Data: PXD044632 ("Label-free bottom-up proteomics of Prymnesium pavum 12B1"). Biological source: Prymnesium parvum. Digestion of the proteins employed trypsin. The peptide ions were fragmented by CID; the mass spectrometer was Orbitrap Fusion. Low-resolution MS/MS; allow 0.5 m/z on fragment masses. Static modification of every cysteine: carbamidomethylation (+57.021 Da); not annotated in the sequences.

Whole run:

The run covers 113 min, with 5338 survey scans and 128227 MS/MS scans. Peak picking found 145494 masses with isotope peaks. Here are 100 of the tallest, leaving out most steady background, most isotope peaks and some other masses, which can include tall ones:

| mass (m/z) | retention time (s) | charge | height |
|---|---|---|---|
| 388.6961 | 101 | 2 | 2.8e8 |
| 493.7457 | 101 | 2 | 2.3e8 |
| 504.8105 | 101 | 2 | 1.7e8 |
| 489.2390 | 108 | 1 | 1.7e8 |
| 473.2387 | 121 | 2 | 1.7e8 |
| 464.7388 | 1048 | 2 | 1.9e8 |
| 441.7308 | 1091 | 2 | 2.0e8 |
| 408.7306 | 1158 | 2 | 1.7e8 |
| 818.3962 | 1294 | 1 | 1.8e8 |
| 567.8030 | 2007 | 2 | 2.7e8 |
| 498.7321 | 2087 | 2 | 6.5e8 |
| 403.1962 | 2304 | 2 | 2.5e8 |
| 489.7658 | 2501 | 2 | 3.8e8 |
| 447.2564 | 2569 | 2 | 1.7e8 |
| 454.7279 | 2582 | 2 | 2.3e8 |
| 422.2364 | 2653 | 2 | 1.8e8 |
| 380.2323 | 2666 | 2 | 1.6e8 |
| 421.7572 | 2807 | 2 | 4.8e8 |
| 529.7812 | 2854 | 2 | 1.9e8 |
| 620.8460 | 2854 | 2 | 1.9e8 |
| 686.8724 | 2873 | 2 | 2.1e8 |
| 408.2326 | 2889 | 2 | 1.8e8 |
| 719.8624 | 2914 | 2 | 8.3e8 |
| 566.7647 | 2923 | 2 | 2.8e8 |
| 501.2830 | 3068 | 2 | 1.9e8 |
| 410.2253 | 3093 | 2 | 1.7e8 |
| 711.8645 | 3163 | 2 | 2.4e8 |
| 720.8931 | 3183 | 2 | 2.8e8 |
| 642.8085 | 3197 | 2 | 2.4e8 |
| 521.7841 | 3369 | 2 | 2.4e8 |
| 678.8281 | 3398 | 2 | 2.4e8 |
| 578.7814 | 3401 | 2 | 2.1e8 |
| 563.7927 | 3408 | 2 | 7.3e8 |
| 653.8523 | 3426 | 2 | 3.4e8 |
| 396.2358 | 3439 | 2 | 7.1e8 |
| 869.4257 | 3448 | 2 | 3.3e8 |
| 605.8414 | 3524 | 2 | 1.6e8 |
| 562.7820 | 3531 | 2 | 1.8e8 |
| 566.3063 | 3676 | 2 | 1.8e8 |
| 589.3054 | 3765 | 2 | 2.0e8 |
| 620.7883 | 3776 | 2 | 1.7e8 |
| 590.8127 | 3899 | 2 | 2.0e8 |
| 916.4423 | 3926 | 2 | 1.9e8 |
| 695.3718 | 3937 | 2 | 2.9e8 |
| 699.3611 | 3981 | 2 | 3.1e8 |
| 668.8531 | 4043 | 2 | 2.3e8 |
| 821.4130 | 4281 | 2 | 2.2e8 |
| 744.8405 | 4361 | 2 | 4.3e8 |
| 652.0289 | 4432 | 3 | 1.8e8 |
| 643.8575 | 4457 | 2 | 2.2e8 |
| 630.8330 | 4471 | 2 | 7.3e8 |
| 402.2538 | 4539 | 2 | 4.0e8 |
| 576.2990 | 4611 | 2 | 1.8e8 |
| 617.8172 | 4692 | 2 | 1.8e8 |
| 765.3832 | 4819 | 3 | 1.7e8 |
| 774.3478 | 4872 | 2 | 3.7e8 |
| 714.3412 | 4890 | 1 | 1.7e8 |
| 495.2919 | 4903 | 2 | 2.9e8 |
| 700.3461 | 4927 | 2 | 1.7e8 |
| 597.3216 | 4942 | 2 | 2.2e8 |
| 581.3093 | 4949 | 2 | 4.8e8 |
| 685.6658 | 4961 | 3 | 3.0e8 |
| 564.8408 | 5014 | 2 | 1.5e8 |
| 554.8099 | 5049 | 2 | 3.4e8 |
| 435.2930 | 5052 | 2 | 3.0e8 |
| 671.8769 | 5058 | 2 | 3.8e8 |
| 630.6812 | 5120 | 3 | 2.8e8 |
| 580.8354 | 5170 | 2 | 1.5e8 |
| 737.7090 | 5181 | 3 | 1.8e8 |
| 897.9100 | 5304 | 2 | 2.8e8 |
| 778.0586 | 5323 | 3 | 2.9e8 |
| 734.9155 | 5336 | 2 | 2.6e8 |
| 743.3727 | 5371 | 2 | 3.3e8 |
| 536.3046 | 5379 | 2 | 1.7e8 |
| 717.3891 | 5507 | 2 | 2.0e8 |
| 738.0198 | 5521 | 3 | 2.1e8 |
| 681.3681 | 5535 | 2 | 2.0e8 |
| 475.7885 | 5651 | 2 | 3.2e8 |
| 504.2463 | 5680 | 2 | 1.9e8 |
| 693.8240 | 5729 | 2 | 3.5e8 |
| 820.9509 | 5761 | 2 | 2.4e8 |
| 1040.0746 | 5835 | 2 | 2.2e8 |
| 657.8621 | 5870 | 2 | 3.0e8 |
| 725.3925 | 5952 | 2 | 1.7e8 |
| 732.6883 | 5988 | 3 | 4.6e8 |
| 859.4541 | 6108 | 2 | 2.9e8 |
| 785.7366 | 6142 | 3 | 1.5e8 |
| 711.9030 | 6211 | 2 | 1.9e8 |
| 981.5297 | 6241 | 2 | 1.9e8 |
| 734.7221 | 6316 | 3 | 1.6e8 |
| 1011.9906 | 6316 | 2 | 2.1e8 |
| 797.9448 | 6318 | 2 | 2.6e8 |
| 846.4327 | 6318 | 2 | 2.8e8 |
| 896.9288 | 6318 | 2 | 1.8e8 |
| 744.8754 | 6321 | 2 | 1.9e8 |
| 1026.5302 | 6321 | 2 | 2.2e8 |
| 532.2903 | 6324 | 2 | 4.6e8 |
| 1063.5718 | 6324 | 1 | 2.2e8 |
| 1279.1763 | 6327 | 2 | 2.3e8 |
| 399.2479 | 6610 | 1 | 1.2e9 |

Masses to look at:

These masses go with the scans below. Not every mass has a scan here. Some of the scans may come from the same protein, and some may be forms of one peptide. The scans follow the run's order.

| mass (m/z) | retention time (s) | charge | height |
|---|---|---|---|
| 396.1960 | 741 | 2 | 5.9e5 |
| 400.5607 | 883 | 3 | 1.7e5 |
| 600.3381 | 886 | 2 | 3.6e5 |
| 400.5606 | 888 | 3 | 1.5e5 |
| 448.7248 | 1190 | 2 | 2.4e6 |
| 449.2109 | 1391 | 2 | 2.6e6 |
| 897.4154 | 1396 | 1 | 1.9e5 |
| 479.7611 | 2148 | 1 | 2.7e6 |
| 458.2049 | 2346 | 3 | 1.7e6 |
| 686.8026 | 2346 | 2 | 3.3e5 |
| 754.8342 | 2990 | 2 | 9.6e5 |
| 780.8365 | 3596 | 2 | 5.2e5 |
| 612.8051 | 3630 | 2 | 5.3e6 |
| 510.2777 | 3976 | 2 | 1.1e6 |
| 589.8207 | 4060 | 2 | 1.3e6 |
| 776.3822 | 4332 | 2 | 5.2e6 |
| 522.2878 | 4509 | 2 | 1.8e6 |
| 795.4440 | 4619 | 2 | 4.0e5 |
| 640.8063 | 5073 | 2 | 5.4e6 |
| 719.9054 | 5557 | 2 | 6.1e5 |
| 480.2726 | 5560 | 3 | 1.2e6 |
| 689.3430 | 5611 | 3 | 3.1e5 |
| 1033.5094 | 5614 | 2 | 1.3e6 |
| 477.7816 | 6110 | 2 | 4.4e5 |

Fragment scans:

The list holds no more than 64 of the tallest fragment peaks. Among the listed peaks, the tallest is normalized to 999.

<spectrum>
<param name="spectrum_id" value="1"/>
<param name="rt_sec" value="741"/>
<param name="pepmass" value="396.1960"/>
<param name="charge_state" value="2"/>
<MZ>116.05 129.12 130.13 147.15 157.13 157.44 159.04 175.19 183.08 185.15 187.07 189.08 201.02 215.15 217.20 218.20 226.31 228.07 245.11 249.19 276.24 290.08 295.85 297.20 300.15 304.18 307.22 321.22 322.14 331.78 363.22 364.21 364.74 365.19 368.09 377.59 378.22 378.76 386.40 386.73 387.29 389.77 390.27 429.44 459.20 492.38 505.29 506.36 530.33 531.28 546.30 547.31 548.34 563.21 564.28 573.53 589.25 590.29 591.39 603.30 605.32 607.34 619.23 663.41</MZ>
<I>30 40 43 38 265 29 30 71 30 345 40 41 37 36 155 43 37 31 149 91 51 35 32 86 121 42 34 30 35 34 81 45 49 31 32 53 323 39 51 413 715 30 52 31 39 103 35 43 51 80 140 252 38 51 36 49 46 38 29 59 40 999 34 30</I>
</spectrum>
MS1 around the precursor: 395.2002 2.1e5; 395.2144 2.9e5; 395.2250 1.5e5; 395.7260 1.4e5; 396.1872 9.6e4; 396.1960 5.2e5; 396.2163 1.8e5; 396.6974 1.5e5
Peak assignments:
mz,ion
157.13,y1-H2O or a2
175.19,y1
185.15,b2
276.24,y2
300.15,b3
363.22,y3
387.29,parent-H2O++
492.38,y4
607.34,y5
Rank 1: ALDESTR
Certainty: 90%
From: PH domain-containing protein (AB1Y20_010556, A0AB34IPL7)

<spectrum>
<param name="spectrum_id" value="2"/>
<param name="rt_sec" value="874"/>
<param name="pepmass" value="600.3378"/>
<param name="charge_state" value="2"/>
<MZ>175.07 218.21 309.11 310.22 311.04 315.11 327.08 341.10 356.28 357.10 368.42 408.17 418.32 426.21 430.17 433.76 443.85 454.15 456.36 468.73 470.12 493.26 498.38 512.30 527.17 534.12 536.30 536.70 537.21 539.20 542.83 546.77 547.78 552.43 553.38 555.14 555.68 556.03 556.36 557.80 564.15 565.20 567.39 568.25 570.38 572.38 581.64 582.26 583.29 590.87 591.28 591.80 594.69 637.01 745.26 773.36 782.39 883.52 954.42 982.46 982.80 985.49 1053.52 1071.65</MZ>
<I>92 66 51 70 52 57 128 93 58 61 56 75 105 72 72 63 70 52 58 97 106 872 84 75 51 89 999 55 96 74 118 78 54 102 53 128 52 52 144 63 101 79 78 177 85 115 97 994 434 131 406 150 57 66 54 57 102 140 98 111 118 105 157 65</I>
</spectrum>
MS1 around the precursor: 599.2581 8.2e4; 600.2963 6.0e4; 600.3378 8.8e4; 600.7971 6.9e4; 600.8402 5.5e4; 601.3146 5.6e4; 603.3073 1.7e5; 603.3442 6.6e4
Peak assignments:
mz,ion
218.21,y2
309.11,b3-H2O
310.22,b3-NH3
327.08,b3
418.32,y4
539.20,b5-NH3
556.36,b5
591.28,parent-H2O++
745.26,y7
782.39,b7
883.52,b8
982.46,b9
1053.52,b10
Rank 1: RVAQTPETVAK
Certainty: 99%
From: NAD(P) transhydrogenase, mitochondrial (AB1Y20_018514, A0AB34JNV4)

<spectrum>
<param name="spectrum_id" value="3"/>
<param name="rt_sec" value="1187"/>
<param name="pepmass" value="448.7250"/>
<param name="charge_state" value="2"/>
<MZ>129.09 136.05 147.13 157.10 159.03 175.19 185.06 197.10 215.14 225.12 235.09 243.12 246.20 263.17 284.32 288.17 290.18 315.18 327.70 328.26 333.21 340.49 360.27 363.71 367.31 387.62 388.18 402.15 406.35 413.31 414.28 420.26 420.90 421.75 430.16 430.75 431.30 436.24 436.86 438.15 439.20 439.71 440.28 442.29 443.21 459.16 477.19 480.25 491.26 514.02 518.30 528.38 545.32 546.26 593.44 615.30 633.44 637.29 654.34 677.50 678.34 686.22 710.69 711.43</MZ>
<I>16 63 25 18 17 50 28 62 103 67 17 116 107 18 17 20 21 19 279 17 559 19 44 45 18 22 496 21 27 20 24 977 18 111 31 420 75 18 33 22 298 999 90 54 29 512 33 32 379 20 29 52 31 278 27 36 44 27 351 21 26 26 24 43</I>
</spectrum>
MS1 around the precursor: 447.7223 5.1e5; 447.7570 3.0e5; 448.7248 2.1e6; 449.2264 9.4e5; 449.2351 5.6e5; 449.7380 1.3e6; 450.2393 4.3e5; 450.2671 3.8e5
Peak assignments:
mz,ion
136.05,Imm-Y
175.19,y1
215.14,a2
225.12,b2-H2O
243.12,b2
246.20,y2
327.70,y6++
333.21,y3
388.18,b3-H2O
402.15,y4-H2O
406.35,b3
420.26,y4
439.71,parent-H2O++
459.16,b4-H2O
477.19,b4
491.26,y5
546.26,b5-H2O
637.29,y6-NH3
654.34,y6
Rank 1: EIYASSAR
Certainty: 99%
From: NAD(P) transhydrogenase, mitochondrial (AB1Y20_018514, A0AB34JNV4)

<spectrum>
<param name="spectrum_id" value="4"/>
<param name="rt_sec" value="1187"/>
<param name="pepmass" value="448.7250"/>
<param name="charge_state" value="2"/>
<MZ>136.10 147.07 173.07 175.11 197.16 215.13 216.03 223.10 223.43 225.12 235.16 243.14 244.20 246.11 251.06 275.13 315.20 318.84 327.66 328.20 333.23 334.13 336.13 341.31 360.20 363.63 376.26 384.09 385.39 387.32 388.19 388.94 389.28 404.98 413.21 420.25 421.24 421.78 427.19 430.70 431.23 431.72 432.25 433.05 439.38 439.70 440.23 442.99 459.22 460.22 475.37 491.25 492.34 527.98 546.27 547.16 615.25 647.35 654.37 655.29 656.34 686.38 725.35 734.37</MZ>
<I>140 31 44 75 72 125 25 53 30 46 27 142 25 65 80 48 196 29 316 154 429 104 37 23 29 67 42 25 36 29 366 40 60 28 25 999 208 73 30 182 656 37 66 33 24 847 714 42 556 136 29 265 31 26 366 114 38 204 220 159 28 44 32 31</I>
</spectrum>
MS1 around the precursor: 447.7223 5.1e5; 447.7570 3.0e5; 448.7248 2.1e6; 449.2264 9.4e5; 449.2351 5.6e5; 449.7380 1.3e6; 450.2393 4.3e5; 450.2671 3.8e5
Same precursor as scan 3 and at about the same time. Shared peaks include that scan's b2, y1, y3, y4, y5, y6 and y6++.
Peak assignments:
mz,ion
136.10,Imm-Y
175.11,y1
215.13,a2
225.12,b2-H2O
243.14,b2
315.20,y3-H2O
327.66,y6++
333.23,y3
388.19,b3-H2O
420.25,y4
421.24,y4 iso1
439.70,parent-H2O++
459.22,b4-H2O
460.22,b4-H2O iso1
491.25,y5
492.34,y5 iso1
546.27,b5-H2O
547.16,b5-H2O iso1
654.37,y6
Rank 1: EIYASSAR
Certainty: 99%
From: NAD(P) transhydrogenase, mitochondrial (AB1Y20_018514, A0AB34JNV4)

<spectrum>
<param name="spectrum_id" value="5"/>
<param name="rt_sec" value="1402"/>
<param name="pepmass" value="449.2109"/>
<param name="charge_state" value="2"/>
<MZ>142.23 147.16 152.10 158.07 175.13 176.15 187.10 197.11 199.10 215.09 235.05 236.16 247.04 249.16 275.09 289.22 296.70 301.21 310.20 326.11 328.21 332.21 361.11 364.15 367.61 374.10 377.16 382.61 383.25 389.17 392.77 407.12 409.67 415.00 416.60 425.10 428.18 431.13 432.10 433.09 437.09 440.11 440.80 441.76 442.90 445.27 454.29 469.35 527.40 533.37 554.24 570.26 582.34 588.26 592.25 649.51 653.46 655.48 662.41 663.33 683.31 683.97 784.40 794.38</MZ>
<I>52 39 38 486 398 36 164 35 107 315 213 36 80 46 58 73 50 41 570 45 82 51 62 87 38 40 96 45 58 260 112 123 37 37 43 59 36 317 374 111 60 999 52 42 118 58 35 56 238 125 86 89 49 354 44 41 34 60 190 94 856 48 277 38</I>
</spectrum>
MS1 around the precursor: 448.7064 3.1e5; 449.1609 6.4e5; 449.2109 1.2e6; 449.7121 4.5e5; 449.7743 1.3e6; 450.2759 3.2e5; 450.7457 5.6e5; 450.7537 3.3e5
Peak assignments:
mz,ion
147.16,y1
187.10,a2
197.11,b2-H2O
215.09,b2
310.20,y2
326.11,b3-H2O
392.77,y6++
407.12,y3-H2O
440.11,parent-H2O++
445.27,a4
554.24,y4
570.26,b5-H2O
588.26,b5
683.31,y5
784.40,y6
Rank 1: LTEEDYK
Certainty: 99%
From: NAD(P) transhydrogenase, mitochondrial (AB1Y20_018514, A0AB34JNV4)

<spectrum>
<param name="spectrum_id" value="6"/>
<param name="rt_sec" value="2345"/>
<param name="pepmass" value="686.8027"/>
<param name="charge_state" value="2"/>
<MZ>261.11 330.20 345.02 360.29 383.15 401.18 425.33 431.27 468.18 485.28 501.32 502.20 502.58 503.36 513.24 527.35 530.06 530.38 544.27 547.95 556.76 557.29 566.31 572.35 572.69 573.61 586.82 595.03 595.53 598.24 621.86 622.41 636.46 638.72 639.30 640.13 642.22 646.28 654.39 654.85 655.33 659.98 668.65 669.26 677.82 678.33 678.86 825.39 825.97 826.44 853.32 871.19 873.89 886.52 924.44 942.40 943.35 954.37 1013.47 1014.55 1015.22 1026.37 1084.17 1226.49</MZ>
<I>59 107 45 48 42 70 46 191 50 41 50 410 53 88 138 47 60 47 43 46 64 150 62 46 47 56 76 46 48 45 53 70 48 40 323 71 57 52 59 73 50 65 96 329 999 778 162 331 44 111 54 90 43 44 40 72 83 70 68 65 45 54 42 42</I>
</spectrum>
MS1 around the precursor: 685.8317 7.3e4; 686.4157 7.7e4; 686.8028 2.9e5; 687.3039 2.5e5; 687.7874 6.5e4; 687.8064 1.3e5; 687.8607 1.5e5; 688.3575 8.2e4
Peak assignments:
mz,ion
261.11,b2
330.20,b3-H2O
360.29,y3
401.18,b4-H2O
431.27,y4
485.28,y5-NH3
502.20,y5
513.24,y9++
530.06,b5-H2O
556.76,y10++
639.30,y6
640.13,y6 iso1
677.82,parent-H2O++
825.39,y7
853.32,b7-H2O
871.19,b7
924.44,b8-H2O
942.40,b8
954.37,y8
1013.47,b9
1226.49,y11-NH3
Rank 1: EMSAEWHAAANR
Certainty: 99%
From: NAD(P) transhydrogenase, mitochondrial (AB1Y20_018514, A0AB34JNV4)

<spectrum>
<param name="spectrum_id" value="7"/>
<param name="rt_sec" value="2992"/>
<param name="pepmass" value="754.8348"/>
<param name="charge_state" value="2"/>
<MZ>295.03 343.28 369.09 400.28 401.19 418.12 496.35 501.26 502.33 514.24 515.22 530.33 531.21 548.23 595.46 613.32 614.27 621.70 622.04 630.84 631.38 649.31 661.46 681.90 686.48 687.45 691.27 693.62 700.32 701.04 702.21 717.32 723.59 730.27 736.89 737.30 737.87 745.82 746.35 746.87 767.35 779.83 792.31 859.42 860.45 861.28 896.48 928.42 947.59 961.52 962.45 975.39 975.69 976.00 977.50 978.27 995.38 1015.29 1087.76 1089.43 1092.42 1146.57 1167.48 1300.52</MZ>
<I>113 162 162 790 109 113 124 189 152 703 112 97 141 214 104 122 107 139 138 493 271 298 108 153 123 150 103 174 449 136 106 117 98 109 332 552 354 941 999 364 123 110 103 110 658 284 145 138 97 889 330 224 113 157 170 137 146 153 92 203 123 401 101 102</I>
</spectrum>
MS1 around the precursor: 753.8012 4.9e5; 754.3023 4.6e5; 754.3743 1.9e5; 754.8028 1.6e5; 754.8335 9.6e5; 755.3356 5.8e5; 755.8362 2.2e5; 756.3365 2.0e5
Peak assignments:
mz,ion
343.28,y3
400.28,y4
401.19,y4 iso1
496.35,y5-H2O
514.24,y5
515.22,y5 iso1
530.33,b5-H2O
531.21,b5-NH3
548.23,b5
630.84,y11++
649.31,b6
700.32,y6
745.82,parent-H2O++
792.31,b7-NH3
860.45,y7
861.28,y7 iso1
961.52,y8
962.45,y8 iso1
977.50,b8-H2O
995.38,b8
1089.43,y9
1092.42,b9-NH3
1146.57,y10
Rank 1: FTNGQTCWNGPAR
Certainty: 99%
From: Glucosidase 2 subunit beta (AB1Y20_003050, A0AB34JAX5)

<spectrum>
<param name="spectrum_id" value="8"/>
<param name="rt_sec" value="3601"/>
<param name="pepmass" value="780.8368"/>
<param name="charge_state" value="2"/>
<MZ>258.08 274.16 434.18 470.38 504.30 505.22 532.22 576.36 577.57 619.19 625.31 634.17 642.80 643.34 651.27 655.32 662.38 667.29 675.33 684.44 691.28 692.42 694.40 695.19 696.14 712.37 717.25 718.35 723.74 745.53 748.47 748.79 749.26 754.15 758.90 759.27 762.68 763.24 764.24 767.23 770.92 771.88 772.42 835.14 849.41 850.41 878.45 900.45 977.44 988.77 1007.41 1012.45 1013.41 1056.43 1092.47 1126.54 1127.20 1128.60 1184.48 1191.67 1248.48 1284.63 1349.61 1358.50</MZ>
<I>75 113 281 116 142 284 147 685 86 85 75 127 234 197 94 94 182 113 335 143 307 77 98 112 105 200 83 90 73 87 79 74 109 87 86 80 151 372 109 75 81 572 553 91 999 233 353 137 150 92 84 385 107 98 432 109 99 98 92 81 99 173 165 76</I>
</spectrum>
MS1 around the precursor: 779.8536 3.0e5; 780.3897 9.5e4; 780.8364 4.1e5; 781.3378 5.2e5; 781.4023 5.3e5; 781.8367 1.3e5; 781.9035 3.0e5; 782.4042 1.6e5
Peak assignments:
mz,ion
274.16,y2
434.18,y3
505.22,y4
532.22,b5-NH3
576.36,y5
642.80,y12++
691.28,y6
692.42,y6 iso1
695.19,b6-NH3
712.37,b6
771.88,parent-H2O++
849.41,y8
850.41,y8 iso1
1012.45,y9
1013.41,y9 iso1
1056.43,b10
1126.54,y10
1284.63,y12
1358.50,a13
Rank 1: FETGNYASDAACVR
Certainty: 98%
From: AAA+ ATPase domain-containing protein (AB1Y20_015861, A0AB34K1E8)

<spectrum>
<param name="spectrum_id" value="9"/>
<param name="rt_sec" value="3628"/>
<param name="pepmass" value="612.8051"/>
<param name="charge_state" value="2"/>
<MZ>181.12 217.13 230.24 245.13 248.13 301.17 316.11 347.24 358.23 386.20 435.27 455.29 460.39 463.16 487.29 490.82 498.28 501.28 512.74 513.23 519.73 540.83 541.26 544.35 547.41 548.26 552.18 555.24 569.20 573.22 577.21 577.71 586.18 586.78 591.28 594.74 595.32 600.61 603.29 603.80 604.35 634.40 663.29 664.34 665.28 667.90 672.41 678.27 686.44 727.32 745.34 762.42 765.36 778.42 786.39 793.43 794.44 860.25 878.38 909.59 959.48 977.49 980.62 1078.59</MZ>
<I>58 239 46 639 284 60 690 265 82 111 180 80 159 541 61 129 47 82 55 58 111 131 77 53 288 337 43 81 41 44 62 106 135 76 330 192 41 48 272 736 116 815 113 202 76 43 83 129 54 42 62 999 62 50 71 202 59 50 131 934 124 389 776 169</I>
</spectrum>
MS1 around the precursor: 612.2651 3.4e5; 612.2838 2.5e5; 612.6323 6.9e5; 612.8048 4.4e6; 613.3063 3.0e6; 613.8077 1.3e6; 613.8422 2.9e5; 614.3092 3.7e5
Peak assignments:
mz,ion
217.13,a2
230.24,y2-H2O
245.13,b2
248.13,y2
316.11,b3
347.24,y3
435.27,a4
455.29,y8++
460.39,y4
463.16,b4
490.82,y9++
547.41,y5
555.24,y10++
573.22,b5-H2O
591.28,b5
603.80,parent-H2O++
634.40,y6
678.27,b6
762.42,y7
765.36,b7
878.38,b8
909.59,y8
959.48,b9-H2O
977.49,b9
980.62,y9
1078.59,b10
Rank 1: DEAFQSSLVTK
Certainty: 99%
From: NAD(P) transhydrogenase, mitochondrial (AB1Y20_018514, A0AB34JNV4)

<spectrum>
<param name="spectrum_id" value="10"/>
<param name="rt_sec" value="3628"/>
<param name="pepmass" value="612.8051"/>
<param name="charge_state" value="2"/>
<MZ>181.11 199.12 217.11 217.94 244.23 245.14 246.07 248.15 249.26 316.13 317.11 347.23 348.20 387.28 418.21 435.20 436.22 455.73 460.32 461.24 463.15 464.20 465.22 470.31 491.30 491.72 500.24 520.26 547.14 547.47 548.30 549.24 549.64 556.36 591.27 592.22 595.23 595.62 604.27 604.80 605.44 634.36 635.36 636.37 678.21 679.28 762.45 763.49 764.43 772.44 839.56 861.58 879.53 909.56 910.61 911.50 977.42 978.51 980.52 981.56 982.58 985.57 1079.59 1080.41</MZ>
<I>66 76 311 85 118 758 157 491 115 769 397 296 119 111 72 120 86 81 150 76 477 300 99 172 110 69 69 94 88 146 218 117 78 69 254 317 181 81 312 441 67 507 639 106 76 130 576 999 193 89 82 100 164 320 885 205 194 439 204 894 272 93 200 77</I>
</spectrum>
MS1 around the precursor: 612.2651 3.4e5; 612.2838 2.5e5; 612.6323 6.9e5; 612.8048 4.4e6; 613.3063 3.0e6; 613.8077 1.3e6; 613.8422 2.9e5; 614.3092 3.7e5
Same precursor as scan 9 and at about the same time. Recurring here: that scan's y2, y3, y4, y5, y6, y7, y8 and y9.
Peak assignments:
mz,ion
217.11,a2
245.14,b2
248.15,y2
316.13,b3
347.23,y3
435.20,a4
460.32,y4
463.15,b4
547.47,y5
591.27,b5
604.27,parent-H2O++
634.36,y6
678.21,b6
762.45,y7
909.56,y8
977.42,b9
980.52,y9
Rank 1: DEAFQSSLVTK
Certainty: 99%
From: NAD(P) transhydrogenase, mitochondrial (AB1Y20_018514, A0AB34JNV4)

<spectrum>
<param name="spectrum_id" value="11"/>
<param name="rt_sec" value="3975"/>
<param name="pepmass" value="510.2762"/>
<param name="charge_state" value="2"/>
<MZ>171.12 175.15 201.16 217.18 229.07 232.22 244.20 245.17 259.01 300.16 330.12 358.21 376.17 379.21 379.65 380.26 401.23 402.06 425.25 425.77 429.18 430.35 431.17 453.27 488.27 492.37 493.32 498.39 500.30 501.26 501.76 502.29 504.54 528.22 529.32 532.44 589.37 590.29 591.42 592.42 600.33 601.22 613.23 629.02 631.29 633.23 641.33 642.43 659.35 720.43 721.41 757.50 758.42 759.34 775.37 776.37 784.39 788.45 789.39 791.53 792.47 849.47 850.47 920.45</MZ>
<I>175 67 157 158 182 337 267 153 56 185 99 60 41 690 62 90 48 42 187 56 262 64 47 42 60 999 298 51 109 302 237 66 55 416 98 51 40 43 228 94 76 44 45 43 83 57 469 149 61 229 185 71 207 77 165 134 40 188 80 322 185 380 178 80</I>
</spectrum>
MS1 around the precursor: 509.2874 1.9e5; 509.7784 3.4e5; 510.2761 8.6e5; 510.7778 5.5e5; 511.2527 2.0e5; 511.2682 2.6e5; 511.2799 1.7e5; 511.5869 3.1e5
Peak assignments:
mz,ion
171.12,b2
175.15,y1
232.22,y2
300.16,b3
379.21,y3
401.23,a4
425.25,y7++
429.18,b4
430.35,b4 iso1
492.37,y4
493.32,y4 iso1
500.30,a5
501.26,parent-H2O++
528.22,b5
529.32,b5 iso1
591.42,y5
592.42,y5 iso1
641.33,b6
642.43,b6 iso1
720.43,y6
788.45,b7
789.39,b7 iso1
849.47,y7
850.47,y7 iso1
920.45,y8
Rank 1: VAEEVIFGR
Certainty: 99%
From: AAA+ ATPase domain-containing protein (AB1Y20_015861, A0AB34K1E8)

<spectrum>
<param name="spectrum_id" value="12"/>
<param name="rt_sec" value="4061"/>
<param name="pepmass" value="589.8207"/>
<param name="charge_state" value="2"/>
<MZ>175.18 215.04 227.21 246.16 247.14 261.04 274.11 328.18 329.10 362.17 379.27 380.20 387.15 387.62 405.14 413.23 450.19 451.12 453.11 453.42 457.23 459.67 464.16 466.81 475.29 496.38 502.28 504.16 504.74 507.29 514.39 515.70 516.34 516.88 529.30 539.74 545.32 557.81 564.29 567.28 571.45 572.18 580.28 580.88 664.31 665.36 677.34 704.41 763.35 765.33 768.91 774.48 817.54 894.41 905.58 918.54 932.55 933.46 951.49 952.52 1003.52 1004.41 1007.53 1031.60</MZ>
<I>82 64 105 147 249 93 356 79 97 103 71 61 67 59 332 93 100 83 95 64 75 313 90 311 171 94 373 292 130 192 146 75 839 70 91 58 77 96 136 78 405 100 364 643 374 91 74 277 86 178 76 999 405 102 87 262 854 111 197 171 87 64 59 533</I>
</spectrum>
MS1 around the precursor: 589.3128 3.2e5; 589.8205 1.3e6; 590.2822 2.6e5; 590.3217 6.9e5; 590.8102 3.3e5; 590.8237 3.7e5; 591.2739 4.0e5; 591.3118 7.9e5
Peak assignments:
mz,ion
227.21,b2
247.14,y2
362.17,y3
457.23,y4-H2O
466.81,b9++
475.29,y4
516.34,b10++
580.88,parent-H2O++
704.41,b7
817.54,b8
932.55,b9
933.46,b9 iso1
952.52,y9
1031.60,b10
Rank 1: LIHSGPVLDVE
Certainty: 99%
From: Intraflagellar transport protein 27 homolog (AB1Y20_015206, A0AB34K046)

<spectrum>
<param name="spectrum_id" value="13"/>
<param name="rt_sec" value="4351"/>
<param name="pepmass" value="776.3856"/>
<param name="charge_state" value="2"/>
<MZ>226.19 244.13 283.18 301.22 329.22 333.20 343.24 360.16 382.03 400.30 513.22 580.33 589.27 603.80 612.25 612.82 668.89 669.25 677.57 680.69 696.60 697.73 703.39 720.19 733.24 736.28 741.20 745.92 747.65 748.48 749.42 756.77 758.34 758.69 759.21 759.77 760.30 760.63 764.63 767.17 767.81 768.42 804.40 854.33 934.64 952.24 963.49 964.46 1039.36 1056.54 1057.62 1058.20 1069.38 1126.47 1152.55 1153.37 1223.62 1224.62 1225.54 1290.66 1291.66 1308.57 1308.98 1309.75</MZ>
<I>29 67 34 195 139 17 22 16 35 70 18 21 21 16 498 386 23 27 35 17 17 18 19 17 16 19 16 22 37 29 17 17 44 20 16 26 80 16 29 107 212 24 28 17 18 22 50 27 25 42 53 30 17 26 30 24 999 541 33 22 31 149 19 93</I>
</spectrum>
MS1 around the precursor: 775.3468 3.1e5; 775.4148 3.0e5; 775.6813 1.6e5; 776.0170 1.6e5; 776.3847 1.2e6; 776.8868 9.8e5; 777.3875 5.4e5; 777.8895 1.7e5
Peak assignments:
mz,ion
226.19,y2-H2O
244.13,y2
301.22,a4
329.22,b4
343.24,y3
400.30,y4
589.27,b6
612.25,y11++
668.89,y12++
767.17,parent-H2O++
963.49,y9
964.46,y9 iso1
1039.36,b10
1126.47,y10
1152.55,b11
1153.37,b11 iso1
1223.62,y11
1224.62,y11 iso1
1290.66,b13-H2O
1291.66,b13-NH3
1308.57,b13
Rank 1: ASGIPYSEM[Oxidation]SIGVPK
Certainty: 99%
From: NAD(P) transhydrogenase, mitochondrial (AB1Y20_018514, A0AB34JNV4)

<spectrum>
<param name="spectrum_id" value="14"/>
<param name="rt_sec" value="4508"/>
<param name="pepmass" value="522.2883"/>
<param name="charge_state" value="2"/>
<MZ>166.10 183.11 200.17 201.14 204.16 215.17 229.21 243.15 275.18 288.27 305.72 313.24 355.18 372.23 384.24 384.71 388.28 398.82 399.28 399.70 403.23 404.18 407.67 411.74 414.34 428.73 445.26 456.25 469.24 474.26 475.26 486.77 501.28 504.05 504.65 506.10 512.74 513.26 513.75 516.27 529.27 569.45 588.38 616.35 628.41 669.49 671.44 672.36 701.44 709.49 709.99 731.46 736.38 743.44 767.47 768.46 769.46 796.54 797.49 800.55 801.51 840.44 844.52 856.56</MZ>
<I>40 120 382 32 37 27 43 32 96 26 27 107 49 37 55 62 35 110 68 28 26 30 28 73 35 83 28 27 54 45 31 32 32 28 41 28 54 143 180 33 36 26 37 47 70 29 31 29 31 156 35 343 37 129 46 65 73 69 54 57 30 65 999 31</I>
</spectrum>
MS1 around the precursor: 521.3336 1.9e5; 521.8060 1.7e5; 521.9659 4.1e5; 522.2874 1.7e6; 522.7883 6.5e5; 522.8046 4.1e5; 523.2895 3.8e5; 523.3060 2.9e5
Peak assignments:
mz,ion
183.11,b2-NH3
200.17,b2
204.16,y2
275.18,y3
313.24,b3
388.28,y4
501.28,y5
513.26,parent-H2O++
616.35,y6
628.41,a6
731.46,y7
769.46,b7
840.44,b8
844.52,y8
Rank 1: AQIDDLLAGK
Certainty: 99%
From: AAA+ ATPase domain-containing protein (AB1Y20_015861, A0AB34K1E8)

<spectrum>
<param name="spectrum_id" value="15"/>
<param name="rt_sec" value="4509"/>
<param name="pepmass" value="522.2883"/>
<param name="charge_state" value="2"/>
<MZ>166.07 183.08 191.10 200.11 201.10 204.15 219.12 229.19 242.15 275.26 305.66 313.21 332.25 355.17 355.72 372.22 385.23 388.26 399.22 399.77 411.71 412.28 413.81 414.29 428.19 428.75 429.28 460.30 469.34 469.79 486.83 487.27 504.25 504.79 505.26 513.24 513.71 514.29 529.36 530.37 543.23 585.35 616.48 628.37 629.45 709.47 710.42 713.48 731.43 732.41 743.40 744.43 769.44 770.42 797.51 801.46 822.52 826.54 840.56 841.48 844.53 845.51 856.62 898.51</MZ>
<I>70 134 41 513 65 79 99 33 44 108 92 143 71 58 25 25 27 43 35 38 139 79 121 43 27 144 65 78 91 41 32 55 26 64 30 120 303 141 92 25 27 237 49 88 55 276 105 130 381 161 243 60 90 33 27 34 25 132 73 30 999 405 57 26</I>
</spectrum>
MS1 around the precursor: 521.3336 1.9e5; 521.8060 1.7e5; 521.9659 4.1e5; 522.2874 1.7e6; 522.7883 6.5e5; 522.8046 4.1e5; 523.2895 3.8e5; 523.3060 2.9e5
The same precursor as scan 14 and at about the same time. Recurring here: that scan's b7, b8, y2, y3, y4, y6, y7 and y8.
Peak assignments:
mz,ion
183.08,b2-NH3
200.11,b2
204.15,y2
275.26,y3
313.21,b3
388.26,y4
413.81,y8-H2O++
428.19,b4
486.83,y9++
513.71,parent-H2O++
543.23,b5
616.48,y6
628.37,a6
713.48,y7-H2O
731.43,y7
732.41,y7 iso1
769.44,b7
770.42,b7 iso1
822.52,b8-H2O
826.54,y8-H2O
840.56,b8
841.48,b8 iso1
844.53,y8
845.51,y8 iso1
Rank 1: AQIDDLLAGK
Certainty: 99%
From: AAA+ ATPase domain-containing protein (AB1Y20_015861, A0AB34K1E8)

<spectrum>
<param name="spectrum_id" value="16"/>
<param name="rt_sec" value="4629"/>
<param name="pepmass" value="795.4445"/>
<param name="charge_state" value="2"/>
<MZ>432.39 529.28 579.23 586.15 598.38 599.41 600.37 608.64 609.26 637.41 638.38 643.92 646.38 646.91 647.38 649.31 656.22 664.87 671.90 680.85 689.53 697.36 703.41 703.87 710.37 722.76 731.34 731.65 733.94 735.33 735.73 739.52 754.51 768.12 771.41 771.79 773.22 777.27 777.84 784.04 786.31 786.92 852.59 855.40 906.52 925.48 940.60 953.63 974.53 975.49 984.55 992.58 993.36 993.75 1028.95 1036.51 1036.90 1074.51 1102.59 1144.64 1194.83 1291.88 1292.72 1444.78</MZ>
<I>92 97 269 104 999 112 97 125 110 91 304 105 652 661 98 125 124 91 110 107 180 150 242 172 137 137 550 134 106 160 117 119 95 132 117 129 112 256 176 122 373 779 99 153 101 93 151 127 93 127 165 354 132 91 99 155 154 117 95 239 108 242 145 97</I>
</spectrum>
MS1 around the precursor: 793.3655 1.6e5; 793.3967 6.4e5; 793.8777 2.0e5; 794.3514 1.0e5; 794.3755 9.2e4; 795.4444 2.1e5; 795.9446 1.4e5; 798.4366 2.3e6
Peak assignments:
mz,ion
598.38,y6
599.41,y6 iso1
646.38,y13++
697.36,y7
703.41,y14++
735.33,b7
786.92,parent-H2O++
855.40,y9
974.53,b10-H2O
975.49,b10-NH3
984.55,y10
992.58,b10
1194.83,y12
1291.88,y13
1292.72,y13 iso1
Rank 1: ALNPPIESAVPSPVAK
Certainty: 99%
From: Glucosidase 2 subunit beta (AB1Y20_003050, A0AB34JAX5)

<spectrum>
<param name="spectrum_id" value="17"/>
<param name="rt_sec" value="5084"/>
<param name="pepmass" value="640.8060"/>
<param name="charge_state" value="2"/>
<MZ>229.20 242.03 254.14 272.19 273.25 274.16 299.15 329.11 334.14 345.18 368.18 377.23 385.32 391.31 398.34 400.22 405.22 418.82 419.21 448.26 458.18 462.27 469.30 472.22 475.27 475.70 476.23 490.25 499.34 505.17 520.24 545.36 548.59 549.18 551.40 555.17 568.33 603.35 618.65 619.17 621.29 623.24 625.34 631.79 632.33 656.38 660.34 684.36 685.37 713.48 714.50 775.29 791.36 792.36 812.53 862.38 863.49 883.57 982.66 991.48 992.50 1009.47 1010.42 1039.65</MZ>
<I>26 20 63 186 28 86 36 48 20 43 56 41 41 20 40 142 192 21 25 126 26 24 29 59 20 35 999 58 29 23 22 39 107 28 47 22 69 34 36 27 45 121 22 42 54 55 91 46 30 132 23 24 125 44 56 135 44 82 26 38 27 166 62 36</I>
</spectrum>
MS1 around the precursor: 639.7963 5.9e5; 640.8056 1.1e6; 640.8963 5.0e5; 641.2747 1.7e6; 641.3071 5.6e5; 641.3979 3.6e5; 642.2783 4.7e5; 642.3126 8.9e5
Peak assignments:
mz,ion
272.19,y2 or b3
385.32,y3
391.31,a4
419.21,b4
462.27,a5
472.22,b5-H2O
490.25,b5
545.36,y4
603.35,b6-H2O
621.29,b6
660.34,y5
791.36,y6
792.36,y6 iso1
862.38,y7
863.49,y7 iso1
1009.47,y8 or b9
Rank 1: ATVFAMDCIPR
Certainty: 99%
From: NAD(P) transhydrogenase, mitochondrial (AB1Y20_018514, A0AB34JNV4)

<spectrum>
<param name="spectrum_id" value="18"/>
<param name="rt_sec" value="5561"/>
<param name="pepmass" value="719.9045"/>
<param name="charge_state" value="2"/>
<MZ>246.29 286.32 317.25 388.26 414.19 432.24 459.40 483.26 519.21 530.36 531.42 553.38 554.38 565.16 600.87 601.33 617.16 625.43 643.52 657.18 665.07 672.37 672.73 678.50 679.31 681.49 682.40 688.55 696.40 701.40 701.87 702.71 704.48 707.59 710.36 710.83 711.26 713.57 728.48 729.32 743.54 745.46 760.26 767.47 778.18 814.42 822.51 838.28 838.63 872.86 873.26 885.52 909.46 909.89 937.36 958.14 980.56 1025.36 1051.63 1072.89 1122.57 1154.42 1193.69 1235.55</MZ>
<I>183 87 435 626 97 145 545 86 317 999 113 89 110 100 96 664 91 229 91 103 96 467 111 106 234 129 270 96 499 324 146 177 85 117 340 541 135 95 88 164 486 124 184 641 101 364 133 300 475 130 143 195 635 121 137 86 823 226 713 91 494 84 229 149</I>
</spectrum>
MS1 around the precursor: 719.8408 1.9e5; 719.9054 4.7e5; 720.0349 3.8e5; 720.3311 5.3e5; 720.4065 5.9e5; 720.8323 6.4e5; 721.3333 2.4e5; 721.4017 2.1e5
Peak assignments:
mz,ion
246.29,y2
317.25,y3
388.26,y4
459.40,y5
483.26,b6
530.36,y6
531.42,y6 iso1
554.38,b7
601.33,y7
625.43,b8
672.37,y8
678.50,b9-H2O
696.40,b9
710.83,parent-H2O++
743.54,y9
767.47,b10
814.42,y10
838.63,b11
885.52,y11
909.46,b12
980.56,b13
1051.63,b14
1122.57,b15
1193.69,b16
Rank 1: VAAVAAAAAAAAAAAAAR
Certainty: 99%
From: PH domain-containing protein (AB1Y20_010556, A0AB34IPL7)

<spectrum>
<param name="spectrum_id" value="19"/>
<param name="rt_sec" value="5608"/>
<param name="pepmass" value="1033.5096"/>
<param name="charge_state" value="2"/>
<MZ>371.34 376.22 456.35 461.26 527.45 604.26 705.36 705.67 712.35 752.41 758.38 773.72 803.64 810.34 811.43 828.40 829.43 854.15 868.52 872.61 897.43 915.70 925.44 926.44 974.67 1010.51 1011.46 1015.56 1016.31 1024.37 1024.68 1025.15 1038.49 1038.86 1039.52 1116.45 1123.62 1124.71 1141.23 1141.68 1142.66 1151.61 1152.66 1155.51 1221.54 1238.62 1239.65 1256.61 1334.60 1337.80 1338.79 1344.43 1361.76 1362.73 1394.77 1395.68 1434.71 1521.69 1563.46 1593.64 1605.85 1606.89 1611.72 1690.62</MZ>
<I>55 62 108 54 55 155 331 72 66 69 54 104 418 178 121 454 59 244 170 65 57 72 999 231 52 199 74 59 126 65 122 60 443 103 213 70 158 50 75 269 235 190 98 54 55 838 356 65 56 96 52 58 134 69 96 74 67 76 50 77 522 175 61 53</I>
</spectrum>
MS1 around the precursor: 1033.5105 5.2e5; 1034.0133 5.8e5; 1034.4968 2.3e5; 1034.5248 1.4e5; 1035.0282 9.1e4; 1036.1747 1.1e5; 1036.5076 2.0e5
Peak assignments:
mz,ion
376.22,y3
461.26,b4
604.26,y5
705.36,y6
712.35,b7-NH3
803.64,y15++
810.34,b8-H2O
828.40,b8
829.43,b8 iso1
854.15,y16++
868.52,y7
897.43,b9-H2O
925.44,y8
926.44,y8 iso1
1010.51,b10-H2O
1024.68,parent-H2O++
1038.49,y9
1123.62,b11-H2O
1141.68,b11
1142.66,b11 iso1
1151.61,y10
1152.66,y10 iso1
1221.54,y11-NH3
1238.62,y11
1239.65,y11 iso1
1337.80,y12
1338.79,y12 iso1
1361.76,b13
1362.73,b13 iso1
1394.77,y13
1395.68,y13 iso1
1434.71,a14
1605.85,y15
1606.89,y15 iso1
Rank 1: MVETPNGVSIIGYTDINSR
Certainty: 99%
From: NAD(P) transhydrogenase, mitochondrial (AB1Y20_018514, A0AB34JNV4)

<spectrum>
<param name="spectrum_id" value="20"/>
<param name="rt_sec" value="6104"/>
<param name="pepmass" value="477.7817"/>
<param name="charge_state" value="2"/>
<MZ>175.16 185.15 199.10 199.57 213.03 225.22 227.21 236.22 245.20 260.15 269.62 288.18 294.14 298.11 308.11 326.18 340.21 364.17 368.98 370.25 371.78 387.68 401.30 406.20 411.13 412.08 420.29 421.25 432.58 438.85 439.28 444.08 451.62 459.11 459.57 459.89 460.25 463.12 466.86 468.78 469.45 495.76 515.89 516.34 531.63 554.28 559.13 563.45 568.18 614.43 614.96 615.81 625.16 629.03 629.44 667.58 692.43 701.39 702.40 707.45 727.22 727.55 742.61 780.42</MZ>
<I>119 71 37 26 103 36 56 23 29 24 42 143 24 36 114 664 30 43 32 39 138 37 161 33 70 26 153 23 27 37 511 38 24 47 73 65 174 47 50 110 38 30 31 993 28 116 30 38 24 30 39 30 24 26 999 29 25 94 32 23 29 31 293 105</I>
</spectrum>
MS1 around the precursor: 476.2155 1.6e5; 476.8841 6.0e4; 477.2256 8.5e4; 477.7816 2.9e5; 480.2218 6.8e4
Peak assignments:
mz,ion
175.16,y1
185.15,a2
213.03,b2
308.11,b3-H2O
326.18,b3
371.78,y6++
439.28,b4
468.78,parent-H2O++
516.34,y4
629.44,y5
742.61,y6
780.42,b7
Rank 1: VLILEDPR
Certainty: 70%
From: ATP-grasp domain-containing protein (AB1Y20_010449, A0AB34ISA5), if the peptide is right

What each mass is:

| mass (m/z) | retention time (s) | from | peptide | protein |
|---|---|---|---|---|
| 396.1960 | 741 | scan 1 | ALDESTR | PH domain-containing protein (A0AB34IPL7) |
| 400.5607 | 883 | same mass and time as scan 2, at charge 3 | RVAQTPETVAK | NAD(P) transhydrogenase, mitochondrial (A0AB34JNV4) |
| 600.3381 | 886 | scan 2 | RVAQTPETVAK | NAD(P) transhydrogenase, mitochondrial (A0AB34JNV4) |
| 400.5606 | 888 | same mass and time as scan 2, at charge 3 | RVAQTPETVAK | NAD(P) transhydrogenase, mitochondrial (A0AB34JNV4) |
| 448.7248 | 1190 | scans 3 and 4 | EIYASSAR | NAD(P) transhydrogenase, mitochondrial (A0AB34JNV4) |
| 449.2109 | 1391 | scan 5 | LTEEDYK | NAD(P) transhydrogenase, mitochondrial (A0AB34JNV4) |
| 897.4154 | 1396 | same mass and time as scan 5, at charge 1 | LTEEDYK | NAD(P) transhydrogenase, mitochondrial (A0AB34JNV4) |
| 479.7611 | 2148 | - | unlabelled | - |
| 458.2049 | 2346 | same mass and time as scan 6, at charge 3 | EMSAEWHAAANR | NAD(P) transhydrogenase, mitochondrial (A0AB34JNV4) |
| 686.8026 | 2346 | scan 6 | EMSAEWHAAANR | NAD(P) transhydrogenase, mitochondrial (A0AB34JNV4) |
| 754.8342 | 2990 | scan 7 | FTNGQTCWNGPAR | Glucosidase 2 subunit beta (A0AB34JAX5) |
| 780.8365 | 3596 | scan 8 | FETGNYASDAACVR | AAA+ ATPase domain-containing protein (A0AB34K1E8) |
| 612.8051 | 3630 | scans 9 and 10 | DEAFQSSLVTK | NAD(P) transhydrogenase, mitochondrial (A0AB34JNV4) |
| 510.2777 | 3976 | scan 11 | VAEEVIFGR | AAA+ ATPase domain-containing protein (A0AB34K1E8) |
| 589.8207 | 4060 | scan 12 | LIHSGPVLDVE | Intraflagellar transport protein 27 homolog (A0AB34K046) |
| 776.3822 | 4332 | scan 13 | ASGIPYSEM[Oxidation]SIGVPK | NAD(P) transhydrogenase, mitochondrial (A0AB34JNV4) |
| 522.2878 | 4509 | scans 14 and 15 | AQIDDLLAGK | AAA+ ATPase domain-containing protein (A0AB34K1E8) |
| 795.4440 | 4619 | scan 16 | ALNPPIESAVPSPVAK | Glucosidase 2 subunit beta (A0AB34JAX5) |
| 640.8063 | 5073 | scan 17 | ATVFAMDCIPR | NAD(P) transhydrogenase, mitochondrial (A0AB34JNV4) |
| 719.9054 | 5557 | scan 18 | VAAVAAAAAAAAAAAAAR | PH domain-containing protein (A0AB34IPL7) |
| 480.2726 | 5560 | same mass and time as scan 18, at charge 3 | VAAVAAAAAAAAAAAAAR | PH domain-containing protein (A0AB34IPL7) |
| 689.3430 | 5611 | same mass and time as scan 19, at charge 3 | MVETPNGVSIIGYTDINSR | NAD(P) transhydrogenase, mitochondrial (A0AB34JNV4) |
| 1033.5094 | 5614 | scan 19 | MVETPNGVSIIGYTDINSR | NAD(P) transhydrogenase, mitochondrial (A0AB34JNV4) |
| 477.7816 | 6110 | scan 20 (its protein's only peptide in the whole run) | VLILEDPR (uncertain) | ATP-grasp domain-containing protein (A0AB34ISA5), if the peptide is right (rests on one peptide) |

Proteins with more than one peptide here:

- Scans 1 and 18: 2 peptides of PH domain-containing protein (AB1Y20_010556, A0AB34IPL7). These scans cover residues 412-418 and 451-468 of its 695 residues.
- Scans 2, 3, 4, 5, 6, 9, 10, 13, 17 and 19: 8 peptides of NAD(P) transhydrogenase, mitochondrial (AB1Y20_018514, A0AB34JNV4). These scans cover residues 23-37, 45-55, 91-101, 139-149, 259-270, 330-348 and 423-437 of its 1044 residues.
- Scans 7 and 16: 2 peptides of Glucosidase 2 subunit beta (AB1Y20_003050, A0AB34JAX5). These scans cover residues 222-237 and 601-613 of its 670 residues.
- Scans 8, 11, 14 and 15: 3 peptides of AAA+ ATPase domain-containing protein (AB1Y20_015861, A0AB34K1E8). These scans cover residues 88-101, 540-548 and 644-653 of its 682 residues.